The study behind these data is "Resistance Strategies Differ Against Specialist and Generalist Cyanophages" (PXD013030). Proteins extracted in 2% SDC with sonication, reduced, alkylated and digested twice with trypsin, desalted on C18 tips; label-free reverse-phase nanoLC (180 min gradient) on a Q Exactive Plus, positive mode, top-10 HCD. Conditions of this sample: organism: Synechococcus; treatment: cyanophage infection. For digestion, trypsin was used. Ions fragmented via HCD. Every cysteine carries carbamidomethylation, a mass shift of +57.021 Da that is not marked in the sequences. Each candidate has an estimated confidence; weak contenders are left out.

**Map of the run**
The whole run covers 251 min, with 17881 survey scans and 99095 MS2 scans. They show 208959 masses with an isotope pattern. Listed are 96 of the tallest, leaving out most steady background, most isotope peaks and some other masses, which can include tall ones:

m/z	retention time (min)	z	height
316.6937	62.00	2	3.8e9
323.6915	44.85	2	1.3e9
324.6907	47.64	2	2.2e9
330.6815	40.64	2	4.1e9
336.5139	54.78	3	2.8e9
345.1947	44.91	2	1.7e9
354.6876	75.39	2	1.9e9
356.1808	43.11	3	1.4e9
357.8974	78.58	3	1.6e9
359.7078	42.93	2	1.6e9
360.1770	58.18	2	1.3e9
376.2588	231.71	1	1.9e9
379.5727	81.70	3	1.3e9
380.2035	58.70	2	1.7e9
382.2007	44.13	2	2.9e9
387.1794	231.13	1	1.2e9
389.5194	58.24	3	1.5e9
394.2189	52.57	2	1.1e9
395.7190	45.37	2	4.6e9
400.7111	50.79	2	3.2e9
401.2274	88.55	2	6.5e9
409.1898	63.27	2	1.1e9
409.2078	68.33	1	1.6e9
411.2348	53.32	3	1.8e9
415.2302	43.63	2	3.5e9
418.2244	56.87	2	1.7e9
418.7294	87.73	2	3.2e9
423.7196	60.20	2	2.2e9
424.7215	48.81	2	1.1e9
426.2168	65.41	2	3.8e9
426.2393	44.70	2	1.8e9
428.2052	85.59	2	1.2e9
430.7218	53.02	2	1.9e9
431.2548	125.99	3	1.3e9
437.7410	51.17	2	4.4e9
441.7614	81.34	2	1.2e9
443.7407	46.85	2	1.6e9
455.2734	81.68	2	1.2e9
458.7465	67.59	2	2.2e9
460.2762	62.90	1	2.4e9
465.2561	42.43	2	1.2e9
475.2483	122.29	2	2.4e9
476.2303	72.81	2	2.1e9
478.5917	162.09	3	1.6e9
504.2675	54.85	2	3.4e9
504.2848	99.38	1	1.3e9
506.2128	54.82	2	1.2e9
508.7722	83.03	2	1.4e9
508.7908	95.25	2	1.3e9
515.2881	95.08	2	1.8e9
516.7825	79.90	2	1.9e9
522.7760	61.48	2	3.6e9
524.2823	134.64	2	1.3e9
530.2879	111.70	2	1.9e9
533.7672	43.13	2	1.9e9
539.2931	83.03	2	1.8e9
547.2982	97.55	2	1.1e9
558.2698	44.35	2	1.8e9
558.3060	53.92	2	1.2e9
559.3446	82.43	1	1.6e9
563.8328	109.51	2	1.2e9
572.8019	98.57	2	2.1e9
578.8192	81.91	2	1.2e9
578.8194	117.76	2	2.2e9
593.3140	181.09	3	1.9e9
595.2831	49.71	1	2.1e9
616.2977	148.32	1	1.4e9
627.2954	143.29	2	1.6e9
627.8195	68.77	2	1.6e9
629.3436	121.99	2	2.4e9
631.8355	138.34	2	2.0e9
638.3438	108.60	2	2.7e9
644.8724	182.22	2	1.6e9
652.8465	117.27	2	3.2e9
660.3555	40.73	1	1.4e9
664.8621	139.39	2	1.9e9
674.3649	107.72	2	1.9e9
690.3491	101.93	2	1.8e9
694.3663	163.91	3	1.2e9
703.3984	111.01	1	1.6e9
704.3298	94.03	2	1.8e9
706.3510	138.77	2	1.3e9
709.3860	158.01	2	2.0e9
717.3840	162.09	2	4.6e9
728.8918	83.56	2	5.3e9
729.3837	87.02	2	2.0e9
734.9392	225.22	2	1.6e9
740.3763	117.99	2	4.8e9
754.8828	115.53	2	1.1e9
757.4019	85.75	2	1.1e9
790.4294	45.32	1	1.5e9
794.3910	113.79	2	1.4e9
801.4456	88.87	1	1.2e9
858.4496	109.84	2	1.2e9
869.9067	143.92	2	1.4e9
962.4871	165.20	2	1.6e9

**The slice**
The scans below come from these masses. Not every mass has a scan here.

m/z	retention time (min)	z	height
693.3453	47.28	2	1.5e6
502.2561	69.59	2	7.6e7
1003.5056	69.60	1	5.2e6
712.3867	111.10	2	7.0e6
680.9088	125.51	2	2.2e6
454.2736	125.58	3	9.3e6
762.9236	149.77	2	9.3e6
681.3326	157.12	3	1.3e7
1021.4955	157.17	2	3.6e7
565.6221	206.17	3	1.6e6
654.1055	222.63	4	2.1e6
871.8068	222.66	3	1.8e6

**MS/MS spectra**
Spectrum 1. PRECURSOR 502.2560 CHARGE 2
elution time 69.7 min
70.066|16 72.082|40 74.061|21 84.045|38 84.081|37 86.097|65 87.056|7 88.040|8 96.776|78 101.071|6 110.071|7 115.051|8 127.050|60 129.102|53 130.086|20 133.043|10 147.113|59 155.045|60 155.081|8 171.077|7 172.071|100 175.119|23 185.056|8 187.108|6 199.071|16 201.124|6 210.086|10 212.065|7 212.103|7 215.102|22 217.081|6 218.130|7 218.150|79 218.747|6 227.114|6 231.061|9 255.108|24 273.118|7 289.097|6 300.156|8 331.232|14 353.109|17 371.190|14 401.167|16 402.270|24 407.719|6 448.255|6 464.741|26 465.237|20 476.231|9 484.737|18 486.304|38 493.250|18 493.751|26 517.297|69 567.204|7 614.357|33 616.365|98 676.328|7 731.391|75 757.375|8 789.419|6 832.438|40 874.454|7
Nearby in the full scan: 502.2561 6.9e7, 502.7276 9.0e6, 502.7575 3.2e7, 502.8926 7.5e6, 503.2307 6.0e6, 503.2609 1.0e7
Candidate peptides:
* GNTDVDAIAK (almost certain)
Matched peaks:
| m/z | ion |
|---|---|
| 72.082 | imm(V) |
| 74.061 | imm(T) |
| 84.081 | imm(K-NH3) |
| 86.097 | imm(L/I) |
| 87.056 | imm(N) |
| 88.040 | imm(D) |
| 129.102 | y(1)-H2O |
| 130.086 | y(1)-NH3 |
| 147.113 | y(1) |
| 155.045 | b(2)-NH3 |
| 172.071 | b(2) |
| 187.108 | int. DV-CO |
| 199.071 | int. TD-H2O |
| 201.124 | y(2)-NH3 |
| 215.102 | int. DV |
| 217.081 | int. TD |
| 218.150 | y(2) |
| 255.108 | b(3)-H2O |
| 273.118 | b(3) |
| 300.156 | int. DAI |
| 331.232 | y(3) |
| 371.190 | int. DAIA |
| 401.167 | int. DVDA |
| 402.270 | y(4) |
| 407.719 | y(8)-H2O 2+ |
| 464.741 | y(9)-H2O 2+ |
| 493.250 | precursor-H2O 2+ |
| 517.297 | y(5) |
| 616.365 | y(6) |
| 731.391 | y(7) |
| 832.438 | y(8) |

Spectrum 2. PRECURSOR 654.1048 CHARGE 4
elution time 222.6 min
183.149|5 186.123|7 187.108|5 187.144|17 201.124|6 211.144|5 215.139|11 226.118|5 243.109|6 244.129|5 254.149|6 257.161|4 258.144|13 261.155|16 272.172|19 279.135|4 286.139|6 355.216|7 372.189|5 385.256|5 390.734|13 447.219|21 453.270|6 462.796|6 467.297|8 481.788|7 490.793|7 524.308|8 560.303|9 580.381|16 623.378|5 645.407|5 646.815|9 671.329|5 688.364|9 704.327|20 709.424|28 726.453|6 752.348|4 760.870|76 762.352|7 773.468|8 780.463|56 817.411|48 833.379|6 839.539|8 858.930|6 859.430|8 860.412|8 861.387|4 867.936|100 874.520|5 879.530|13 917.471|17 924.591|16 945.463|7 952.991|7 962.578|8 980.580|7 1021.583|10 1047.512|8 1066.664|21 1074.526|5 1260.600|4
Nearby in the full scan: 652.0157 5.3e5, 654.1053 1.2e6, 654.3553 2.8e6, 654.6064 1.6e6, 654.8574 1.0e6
Candidate peptides:
* AGKPLLEAVTLIDRFEGDQLGENK (almost certain)
Matched peaks:
| m/z | ion |
|---|---|
| 183.149 | int. PL-CO |
| 186.123 | int. GK |
| 187.144 | int. TL-CO |
| 201.124 | int. VT |
| 211.144 | int. PL |
| 215.139 | int. TL |
| 244.129 | y(2)-NH3 |
| 257.161 | b(3) |
| 261.155 | y(2) |
| 355.216 | b(7) 2+ |
| 372.189 | y(3)-H2O |
| 390.734 | b(8) 2+ |
| 447.219 | y(4) |
| 453.270 | int. PLLE |
| 467.297 | b(5) |
| 481.788 | b(10)-H2O 2+ |
| 490.793 | b(10) 2+ |
| 524.308 | int. PLLEA |
| 560.303 | y(5) |
| 580.381 | b(6) |
| 623.378 | int. PLLEAV |
| 646.815 | y(11) 2+ |
| 671.329 | y(6)-NH3 |
| 688.364 | y(6) |
| 704.327 | y(12) 2+ |
| 709.424 | b(7) |
| 760.870 | y(13) 2+ |
| 780.463 | b(8) |
| 817.411 | y(14) 2+ |
| 858.930 | y(15)-H2O 2+ |
| 859.430 | y(15)-NH3 2+ |
| 860.412 | y(8) |
| 867.936 | y(15) 2+ |
| 879.530 | b(9) |
| 917.471 | y(16) 2+ |
| 952.991 | y(17) 2+ |
| 980.580 | b(10) |

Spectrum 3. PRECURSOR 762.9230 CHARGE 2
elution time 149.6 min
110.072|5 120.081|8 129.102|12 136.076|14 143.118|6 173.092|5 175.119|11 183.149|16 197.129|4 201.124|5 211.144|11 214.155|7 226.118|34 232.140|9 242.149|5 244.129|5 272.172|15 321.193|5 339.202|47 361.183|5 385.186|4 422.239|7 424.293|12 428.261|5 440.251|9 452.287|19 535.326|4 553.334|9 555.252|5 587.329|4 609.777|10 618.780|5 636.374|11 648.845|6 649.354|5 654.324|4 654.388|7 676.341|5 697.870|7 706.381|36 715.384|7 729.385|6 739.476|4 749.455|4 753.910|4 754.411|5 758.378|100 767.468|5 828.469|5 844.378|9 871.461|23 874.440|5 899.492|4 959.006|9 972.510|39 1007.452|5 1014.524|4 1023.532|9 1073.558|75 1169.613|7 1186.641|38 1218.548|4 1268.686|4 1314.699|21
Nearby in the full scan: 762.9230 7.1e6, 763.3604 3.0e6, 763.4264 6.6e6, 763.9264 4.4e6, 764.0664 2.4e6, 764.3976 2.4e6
Candidate peptides:
* LPQITTLPNSVEGR (almost certain)
Matched peaks:
| m/z | ion |
|---|---|
| 175.119 | y(1) |
| 183.149 | a(2) |
| 211.144 | b(2) |
| 214.155 | int. QI-CO |
| 226.118 | int. PQ |
| 232.140 | y(2) |
| 242.149 | int. QI |
| 321.193 | b(3)-H2O |
| 339.202 | b(3) |
| 361.183 | y(3) |
| 424.293 | a(4) |
| 440.251 | int. PQIT |
| 452.287 | b(4) |
| 535.326 | b(5)-H2O |
| 553.334 | b(5) |
| 636.374 | b(6)-H2O |
| 648.845 | y(12)-H2O 2+ |
| 654.388 | b(6) |
| 697.870 | y(13)-NH3 2+ |
| 706.381 | y(13) 2+ |
| 739.476 | a(7) |
| 749.455 | b(7)-H2O |
| 753.910 | precursor-H2O 2+ |
| 754.411 | precursor-NH3 2+ |
| 758.378 | y(7) |
| 767.468 | b(7) |
| 871.461 | y(8) |
| 972.510 | y(9) |
| 1073.558 | y(10) |
| 1169.613 | y(11)-NH3 |
| 1186.641 | y(11) |
| 1314.699 | y(12) |

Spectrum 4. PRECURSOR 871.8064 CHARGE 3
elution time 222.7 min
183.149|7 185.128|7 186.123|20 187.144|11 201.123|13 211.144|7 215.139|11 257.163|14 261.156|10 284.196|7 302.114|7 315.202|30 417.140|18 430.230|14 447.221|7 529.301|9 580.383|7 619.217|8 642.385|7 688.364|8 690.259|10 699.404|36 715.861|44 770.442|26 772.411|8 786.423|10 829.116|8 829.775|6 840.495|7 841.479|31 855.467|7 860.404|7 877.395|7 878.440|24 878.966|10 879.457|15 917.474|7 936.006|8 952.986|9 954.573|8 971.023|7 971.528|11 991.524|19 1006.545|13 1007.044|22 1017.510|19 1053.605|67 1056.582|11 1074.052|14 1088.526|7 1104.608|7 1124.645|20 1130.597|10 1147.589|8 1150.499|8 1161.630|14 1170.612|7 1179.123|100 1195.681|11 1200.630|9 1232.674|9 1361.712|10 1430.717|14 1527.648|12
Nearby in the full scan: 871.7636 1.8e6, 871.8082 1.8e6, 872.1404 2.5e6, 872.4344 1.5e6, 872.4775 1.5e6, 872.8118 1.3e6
Same neutral mass as scan 2, in a different charge state and at about the same time. The peaks in common include scan 2's b(3), b(6), y(2), y(4), y(6), y(8), y(16) 2+ and y(17) 2+.
Candidate peptides:
* AGKPLLEAVTLIDRFEGDQLGENK (highly likely)
Matched peaks:
| m/z | ion |
|---|---|
| 257.163 | b(3) |
| 261.156 | y(2) |
| 447.221 | y(4) |
| 580.383 | b(6) |
| 688.364 | y(6) |
| 786.423 | y(21) 3+ |
| 829.116 | y(22) 3+ |
| 860.404 | y(8) |
| 917.474 | y(16) 2+ |
| 952.986 | y(17) 2+ |
| 1017.510 | y(18) 2+ |
| 1074.052 | y(19) 2+ |
| 1130.597 | y(20) 2+ |
| 1170.612 | y(21)-NH3 2+ |
| 1179.123 | y(21) 2+ |
Looks chimeric with: AISEGYNAATGDYVDMLAAGIVDPAK/3 at m/z 871.43, with b(2) 185.128, y(3) 315.202, y(4) 430.230, y(5) 529.301, y(6) 642.385, y(7) 699.404, y(8) 770.442, y(9) 841.479, b(12) 1150.499, y(12) 1200.630

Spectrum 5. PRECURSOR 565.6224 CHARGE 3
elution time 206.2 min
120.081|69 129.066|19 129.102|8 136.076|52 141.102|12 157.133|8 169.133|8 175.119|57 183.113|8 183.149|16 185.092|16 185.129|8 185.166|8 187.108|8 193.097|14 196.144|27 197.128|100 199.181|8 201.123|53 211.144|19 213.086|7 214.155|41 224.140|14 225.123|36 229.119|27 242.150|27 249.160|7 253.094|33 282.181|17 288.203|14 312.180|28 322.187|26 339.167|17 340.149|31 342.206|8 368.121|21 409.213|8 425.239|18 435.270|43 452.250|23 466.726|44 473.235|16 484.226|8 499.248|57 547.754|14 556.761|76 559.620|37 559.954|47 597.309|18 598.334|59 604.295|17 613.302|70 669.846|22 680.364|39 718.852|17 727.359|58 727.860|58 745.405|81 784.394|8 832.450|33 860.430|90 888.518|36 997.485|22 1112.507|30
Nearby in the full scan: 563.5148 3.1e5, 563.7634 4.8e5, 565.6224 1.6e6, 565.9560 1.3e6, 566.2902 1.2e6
Candidate peptides:
* QLDLIDHDFYLFR (almost certain)
Matched peaks:
| m/z | ion |
|---|---|
| 120.081 | imm(F) |
| 136.076 | imm(Y) |
| 175.119 | y(1) |
| 201.123 | int. LD-CO |
| 214.155 | a(2) |
| 224.140 | b(2)-H2O |
| 225.123 | b(2)-NH3 |
| 229.119 | int. LD |
| 242.150 | b(2) |
| 253.094 | int. DH |
| 322.187 | y(2) |
| 339.167 | b(3)-H2O |
| 340.149 | b(3)-NH3 |
| 368.121 | int. DHD |
| 409.213 | b(7)-H2O 2+ |
| 435.270 | y(3) |
| 452.250 | b(4)-H2O |
| 466.726 | b(8)-H2O 2+ |
| 499.248 | y(7) 2+ |
| 547.754 | y(8)-H2O 2+ |
| 556.761 | y(8) 2+ |
| 559.620 | precursor-H2O 3+ |
| 559.954 | precursor-H2O 3+ M+1 |
| 598.334 | y(4) |
| 604.295 | y(9)-H2O 2+ |
| 613.302 | y(9) 2+ |
| 669.846 | y(10) 2+ |
| 680.364 | b(6)-H2O |
| 718.852 | y(11)-NH3 2+ |
| 727.359 | y(11) 2+ |
| 727.860 | y(11) 2+ M+1 |
| 745.405 | y(5) |
| 860.430 | y(6) |
| 997.485 | y(7) |
| 1112.507 | y(8) |

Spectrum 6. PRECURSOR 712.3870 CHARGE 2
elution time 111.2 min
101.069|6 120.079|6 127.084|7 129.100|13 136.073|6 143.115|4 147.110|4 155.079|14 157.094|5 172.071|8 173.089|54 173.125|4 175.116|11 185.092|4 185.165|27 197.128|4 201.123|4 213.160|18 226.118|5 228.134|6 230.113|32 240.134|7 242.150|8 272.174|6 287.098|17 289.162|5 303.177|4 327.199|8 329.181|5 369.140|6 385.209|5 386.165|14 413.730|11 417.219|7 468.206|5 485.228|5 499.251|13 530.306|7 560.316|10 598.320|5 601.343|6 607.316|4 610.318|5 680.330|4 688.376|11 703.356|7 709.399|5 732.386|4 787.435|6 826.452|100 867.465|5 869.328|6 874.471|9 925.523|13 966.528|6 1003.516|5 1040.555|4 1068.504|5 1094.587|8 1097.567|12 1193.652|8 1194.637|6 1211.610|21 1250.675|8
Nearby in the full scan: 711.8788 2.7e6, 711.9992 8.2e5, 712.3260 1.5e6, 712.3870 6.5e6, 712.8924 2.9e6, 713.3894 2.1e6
Candidate peptides:
* IVNGDVPQALQNR (almost certain)
Matched peaks:
| m/z | ion |
|---|---|
| 101.069 | imm(Q) |
| 172.071 | int. NG |
| 175.116 | y(1) |
| 185.165 | a(2) |
| 197.128 | int. VP |
| 213.160 | b(2) |
| 226.118 | int. PQ |
| 242.150 | int. LQ |
| 287.098 | int. NGD |
| 289.162 | y(2) |
| 327.199 | b(3) |
| 386.165 | int. VNGD |
| 413.730 | y(7) 2+ |
| 417.219 | y(3) |
| 499.251 | b(5) |
| 530.306 | y(4) |
| 598.320 | b(6) |
| 601.343 | y(5) |
| 826.452 | y(7) |
| 925.523 | y(8) |
| 1040.555 | y(9) |
| 1097.567 | y(10) |
| 1211.610 | y(11) |

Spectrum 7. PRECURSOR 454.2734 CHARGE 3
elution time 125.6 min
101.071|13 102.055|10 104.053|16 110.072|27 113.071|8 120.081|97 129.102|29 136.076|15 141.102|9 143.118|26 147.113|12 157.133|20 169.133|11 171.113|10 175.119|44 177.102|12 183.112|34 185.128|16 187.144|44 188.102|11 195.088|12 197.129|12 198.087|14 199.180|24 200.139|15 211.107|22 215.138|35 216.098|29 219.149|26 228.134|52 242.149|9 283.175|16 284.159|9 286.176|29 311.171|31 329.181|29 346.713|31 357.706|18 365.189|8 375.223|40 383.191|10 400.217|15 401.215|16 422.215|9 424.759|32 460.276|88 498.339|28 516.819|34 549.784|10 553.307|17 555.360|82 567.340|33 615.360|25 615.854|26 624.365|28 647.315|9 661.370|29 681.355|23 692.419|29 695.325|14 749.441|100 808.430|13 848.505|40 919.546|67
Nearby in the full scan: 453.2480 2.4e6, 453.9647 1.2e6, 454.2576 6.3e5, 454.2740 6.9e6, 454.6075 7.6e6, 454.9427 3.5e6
Candidate peptides:
* INTIAVGHGPLLR (almost certain)
Matched peaks:
| m/z | ion |
|---|---|
| 110.072 | imm(H) |
| 143.118 | int. AV-CO |
| 157.133 | int. IA-CO |
| 171.113 | int. AV |
| 175.119 | y(1) |
| 185.128 | int. IA |
| 187.144 | int. TI-CO |
| 188.102 | int. NT-CO |
| 195.088 | int. GH |
| 197.129 | int. TI-H2O |
| 198.087 | int. NT-H2O |
| 200.139 | a(2) |
| 211.107 | b(2)-NH3 |
| 215.138 | int. TI |
| 216.098 | int. NT |
| 228.134 | b(2) |
| 286.176 | int. TIA |
| 311.171 | b(3)-H2O |
| 329.181 | b(3) |
| 346.713 | y(6) 2+ |
| 375.223 | y(7) 2+ |
| 400.217 | int. NTIA |
| 424.759 | y(8) 2+ |
| 460.276 | y(9) 2+ |
| 498.339 | y(4) |
| 516.819 | y(10) 2+ |
| 555.360 | y(5) |
| 567.340 | y(11) 2+ |
| 615.360 | y(12)-H2O 2+ |
| 615.854 | y(12)-NH3 2+ |
| 624.365 | y(12) 2+ |
| 692.419 | y(6) |
| 749.441 | y(7) |
| 848.505 | y(8) |
| 919.546 | y(9) |

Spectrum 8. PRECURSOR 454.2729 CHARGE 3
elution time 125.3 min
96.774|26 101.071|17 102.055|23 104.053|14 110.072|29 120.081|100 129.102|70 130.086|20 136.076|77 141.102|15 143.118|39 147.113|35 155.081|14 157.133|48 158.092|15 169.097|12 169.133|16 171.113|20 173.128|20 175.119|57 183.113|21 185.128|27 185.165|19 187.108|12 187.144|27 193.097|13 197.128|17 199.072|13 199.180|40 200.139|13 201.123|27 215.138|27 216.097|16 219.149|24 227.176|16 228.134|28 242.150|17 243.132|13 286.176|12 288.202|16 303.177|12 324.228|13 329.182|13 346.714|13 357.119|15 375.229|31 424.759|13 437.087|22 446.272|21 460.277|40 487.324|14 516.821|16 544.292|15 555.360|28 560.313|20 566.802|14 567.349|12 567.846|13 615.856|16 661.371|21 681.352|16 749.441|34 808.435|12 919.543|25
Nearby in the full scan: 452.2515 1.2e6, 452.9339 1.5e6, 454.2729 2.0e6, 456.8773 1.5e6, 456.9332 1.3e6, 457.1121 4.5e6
Same precursor as scan 7 and at about the same time. Shared peaks include scan 7's y(1), y(5), y(6) 2+, y(7), y(8) 2+, y(9), y(9) 2+ and y(10) 2+.
Candidate peptides:
* INTIAVGHGPLLR (almost certain)
Matched peaks:
| m/z | ion |
|---|---|
| 110.072 | imm(H) |
| 158.092 | y(1)-NH3 |
| 175.119 | y(1) |
| 200.139 | a(2) |
| 228.134 | b(2) |
| 286.176 | int. TIA |
| 288.202 | y(2) |
| 324.228 | int. PLL |
| 329.182 | b(3) |
| 346.714 | y(6) 2+ |
| 424.759 | y(8) 2+ |
| 460.277 | y(9) 2+ |
| 516.821 | y(10) 2+ |
| 555.360 | y(5) |
| 615.856 | y(12)-NH3 2+ |
| 749.441 | y(7) |
| 919.543 | y(9) |

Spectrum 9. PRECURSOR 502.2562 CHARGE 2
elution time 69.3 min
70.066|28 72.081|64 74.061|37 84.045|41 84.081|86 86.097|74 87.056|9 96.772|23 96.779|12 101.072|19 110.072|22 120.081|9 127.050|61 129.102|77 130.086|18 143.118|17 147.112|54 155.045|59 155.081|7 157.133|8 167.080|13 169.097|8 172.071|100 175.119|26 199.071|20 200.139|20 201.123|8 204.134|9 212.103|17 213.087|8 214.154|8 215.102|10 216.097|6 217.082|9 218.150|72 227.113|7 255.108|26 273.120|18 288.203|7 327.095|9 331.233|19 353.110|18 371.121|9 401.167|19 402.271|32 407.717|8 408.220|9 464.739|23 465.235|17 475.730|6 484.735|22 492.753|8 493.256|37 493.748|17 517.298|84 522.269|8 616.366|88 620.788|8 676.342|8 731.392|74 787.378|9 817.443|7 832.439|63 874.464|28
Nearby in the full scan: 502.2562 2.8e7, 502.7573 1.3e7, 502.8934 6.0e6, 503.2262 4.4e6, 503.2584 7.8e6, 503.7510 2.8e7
Same precursor as scan 1 and at about the same time. Recurring here: that scan's y(1), y(2), y(3), y(4), y(5), y(6), y(7) and y(8).
Candidate peptides:
* GNTDVDAIAK (almost certain)
Matched peaks:
| m/z | ion |
|---|---|
| 72.081 | imm(V) |
| 74.061 | imm(T) |
| 84.081 | imm(K-NH3) |
| 86.097 | imm(L/I) |
| 87.056 | imm(N) |
| 129.102 | y(1)-H2O |
| 130.086 | y(1)-NH3 |
| 147.112 | y(1) |
| 155.045 | b(2)-NH3 |
| 172.071 | b(2) |
| 199.071 | int. TD-H2O |
| 200.139 | y(2)-H2O |
| 201.123 | y(2)-NH3 |
| 215.102 | int. DV |
| 216.097 | int. NT |
| 217.082 | int. TD |
| 218.150 | y(2) |
| 255.108 | b(3)-H2O |
| 273.120 | b(3) |
| 331.233 | y(3) |
| 371.121 | b(4)-NH3 |
| 401.167 | int. DVDA |
| 402.271 | y(4) |
| 407.717 | y(8)-H2O 2+ |
| 464.739 | y(9)-H2O 2+ |
| 465.235 | y(9)-NH3 2+ |
| 517.298 | y(5) |
| 616.366 | y(6) |
| 731.392 | y(7) |
| 832.439 | y(8) |

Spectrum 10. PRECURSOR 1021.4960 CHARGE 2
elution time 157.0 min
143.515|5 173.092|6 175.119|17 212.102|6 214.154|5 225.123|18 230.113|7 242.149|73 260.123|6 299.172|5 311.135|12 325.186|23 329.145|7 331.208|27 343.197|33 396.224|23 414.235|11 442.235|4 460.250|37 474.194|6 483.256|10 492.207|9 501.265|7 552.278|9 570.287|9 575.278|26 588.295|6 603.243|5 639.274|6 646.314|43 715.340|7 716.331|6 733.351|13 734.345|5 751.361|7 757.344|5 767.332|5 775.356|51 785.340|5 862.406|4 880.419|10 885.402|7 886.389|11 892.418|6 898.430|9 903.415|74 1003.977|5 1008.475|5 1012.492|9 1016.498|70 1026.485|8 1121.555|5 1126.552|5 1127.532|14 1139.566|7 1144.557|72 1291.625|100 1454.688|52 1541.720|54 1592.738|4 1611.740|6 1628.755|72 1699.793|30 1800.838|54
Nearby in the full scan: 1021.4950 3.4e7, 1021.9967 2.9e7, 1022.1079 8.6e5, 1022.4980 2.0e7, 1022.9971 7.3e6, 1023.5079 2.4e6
Candidate peptides:
* LQTASSYFQLQEADEGVR (almost certain)
Matched peaks:
| m/z | ion |
|---|---|
| 173.092 | int. TA |
| 175.119 | y(1) |
| 212.102 | int. QT-H2O |
| 214.154 | a(2) |
| 225.123 | b(2)-NH3 |
| 230.113 | int. QT |
| 242.149 | b(2) |
| 260.123 | int. TAS |
| 311.135 | int. QEA-H2O |
| 325.186 | b(3)-H2O |
| 329.145 | int. QEA |
| 331.208 | y(3) |
| 343.197 | b(3) |
| 396.224 | b(4)-H2O |
| 414.235 | b(4) |
| 460.250 | y(4) |
| 483.256 | b(5)-H2O |
| 501.265 | b(5) |
| 552.278 | int. YFQL |
| 570.287 | b(6)-H2O |
| 575.278 | y(5) |
| 588.295 | b(6) |
| 646.314 | y(6) |
| 733.351 | b(7)-H2O |
| 751.361 | b(7) |
| 757.344 | y(7)-H2O |
| 775.356 | y(7) |
| 880.419 | b(8)-H2O |
| 885.402 | y(8)-H2O |
| 886.389 | y(8)-NH3 |
| 898.430 | b(8) |
| 903.415 | y(8) |
| 1008.475 | b(9)-H2O |
| 1012.492 | precursor-H2O 2+ |
| 1016.498 | y(9) |
| 1026.485 | b(9) |
| 1121.555 | b(10)-H2O |
| 1126.552 | y(10)-H2O |
| 1127.532 | y(10)-NH3 |
| 1139.566 | b(10) |
| 1144.557 | y(10) |
| 1291.625 | y(11) |
| 1454.688 | y(12) |
| 1541.720 | y(13) |
| 1628.755 | y(14) |
| 1699.793 | y(15) |
| 1800.838 | y(16) |

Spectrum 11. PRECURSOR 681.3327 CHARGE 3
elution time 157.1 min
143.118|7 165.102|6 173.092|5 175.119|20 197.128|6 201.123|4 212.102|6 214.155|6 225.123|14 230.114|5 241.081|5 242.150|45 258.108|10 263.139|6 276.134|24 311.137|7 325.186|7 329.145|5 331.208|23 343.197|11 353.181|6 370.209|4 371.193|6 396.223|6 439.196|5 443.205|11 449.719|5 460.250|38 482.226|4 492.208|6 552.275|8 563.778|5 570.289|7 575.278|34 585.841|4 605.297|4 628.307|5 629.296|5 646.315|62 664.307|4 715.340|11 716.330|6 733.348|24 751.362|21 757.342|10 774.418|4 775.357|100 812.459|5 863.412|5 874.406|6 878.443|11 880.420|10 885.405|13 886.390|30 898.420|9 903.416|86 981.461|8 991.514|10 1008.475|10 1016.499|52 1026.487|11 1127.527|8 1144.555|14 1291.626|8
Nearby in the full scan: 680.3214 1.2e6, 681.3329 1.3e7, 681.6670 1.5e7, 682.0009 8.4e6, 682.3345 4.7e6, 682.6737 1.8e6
Same neutral mass as scan 10, at another charge and at about the same time. Recurring here: scan 10's y(4), y(5), y(6), y(7), y(8), y(9), y(10) and y(11).
Candidate peptides:
* LQTASSYFQLQEADEGVR (almost certain)
Matched peaks:
| m/z | ion |
|---|---|
| 173.092 | int. TA |
| 175.119 | y(1) |
| 212.102 | int. QT-H2O |
| 214.155 | a(2) |
| 225.123 | b(2)-NH3 |
| 230.114 | int. QT |
| 242.150 | b(2) |
| 258.108 | int. QE |
| 276.134 | int. FQ |
| 311.137 | int. YF |
| 325.186 | b(3)-H2O |
| 329.145 | int. QEA |
| 331.208 | y(3) |
| 343.197 | b(3) |
| 353.181 | int. LQE-H2O |
| 370.209 | int. QLQ |
| 371.193 | int. LQE |
| 396.223 | b(4)-H2O |
| 439.196 | int. YFQ |
| 443.205 | y(8)-H2O 2+ |
| 460.250 | y(4) |
| 563.778 | y(10)-H2O 2+ |
| 570.289 | b(6)-H2O |
| 575.278 | y(5) |
| 628.307 | y(6)-H2O |
| 646.315 | y(6) |
| 733.348 | b(7)-H2O |
| 751.362 | b(7) |
| 757.342 | y(7)-H2O |
| 775.357 | y(7) |
| 880.420 | b(8)-H2O |
| 885.405 | y(8)-H2O |
| 886.390 | y(8)-NH3 |
| 903.416 | y(8) |
| 1008.475 | b(9)-H2O |
| 1016.499 | y(9) |
| 1026.487 | b(9) |
| 1127.527 | y(10)-NH3 |
| 1144.555 | y(10) |
| 1291.626 | y(11) |

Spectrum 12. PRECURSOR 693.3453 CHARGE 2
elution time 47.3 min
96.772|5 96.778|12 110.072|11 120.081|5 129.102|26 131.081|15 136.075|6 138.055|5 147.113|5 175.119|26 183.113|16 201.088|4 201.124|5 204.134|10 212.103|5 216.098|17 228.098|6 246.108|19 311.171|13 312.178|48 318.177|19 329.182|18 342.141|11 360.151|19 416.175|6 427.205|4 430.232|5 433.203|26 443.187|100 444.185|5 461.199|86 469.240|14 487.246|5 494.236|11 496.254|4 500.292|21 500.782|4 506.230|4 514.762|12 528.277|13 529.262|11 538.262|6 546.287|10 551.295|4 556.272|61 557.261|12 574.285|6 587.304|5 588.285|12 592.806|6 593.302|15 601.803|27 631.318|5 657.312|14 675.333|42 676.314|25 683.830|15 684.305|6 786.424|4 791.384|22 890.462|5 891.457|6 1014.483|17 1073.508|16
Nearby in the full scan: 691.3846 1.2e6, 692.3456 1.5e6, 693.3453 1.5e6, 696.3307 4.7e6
Candidate peptides:
* AEGVHVGAVHDHR with an M+2 precursor (highly likely)
Matched peaks:
| m/z | ion |
|---|---|
| 110.072 | imm(H) |
| 175.119 | y(1) |
| 201.088 | b(2) |
| 312.178 | y(2) |
| 427.205 | y(3) |
| 494.236 | b(5) |
| 593.302 | b(6) |
| 683.830 | precursor-NH3 2+ |
| 791.384 | y(7) |
| 890.462 | y(8) |

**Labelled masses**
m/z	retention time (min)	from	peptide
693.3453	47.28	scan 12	AEGVHVGAVHDHR with an M+2 precursor
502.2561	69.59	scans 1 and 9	GNTDVDAIAK
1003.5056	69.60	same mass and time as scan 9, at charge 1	GNTDVDAIAK
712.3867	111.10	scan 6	IVNGDVPQALQNR
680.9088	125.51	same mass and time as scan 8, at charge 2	INTIAVGHGPLLR
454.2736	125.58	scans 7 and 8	INTIAVGHGPLLR
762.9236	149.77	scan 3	LPQITTLPNSVEGR
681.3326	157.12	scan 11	LQTASSYFQLQEADEGVR
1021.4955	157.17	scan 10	LQTASSYFQLQEADEGVR
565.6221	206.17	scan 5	QLDLIDHDFYLFR
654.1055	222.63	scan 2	AGKPLLEAVTLIDRFEGDQLGENK
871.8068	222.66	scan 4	AGKPLLEAVTLIDRFEGDQLGENK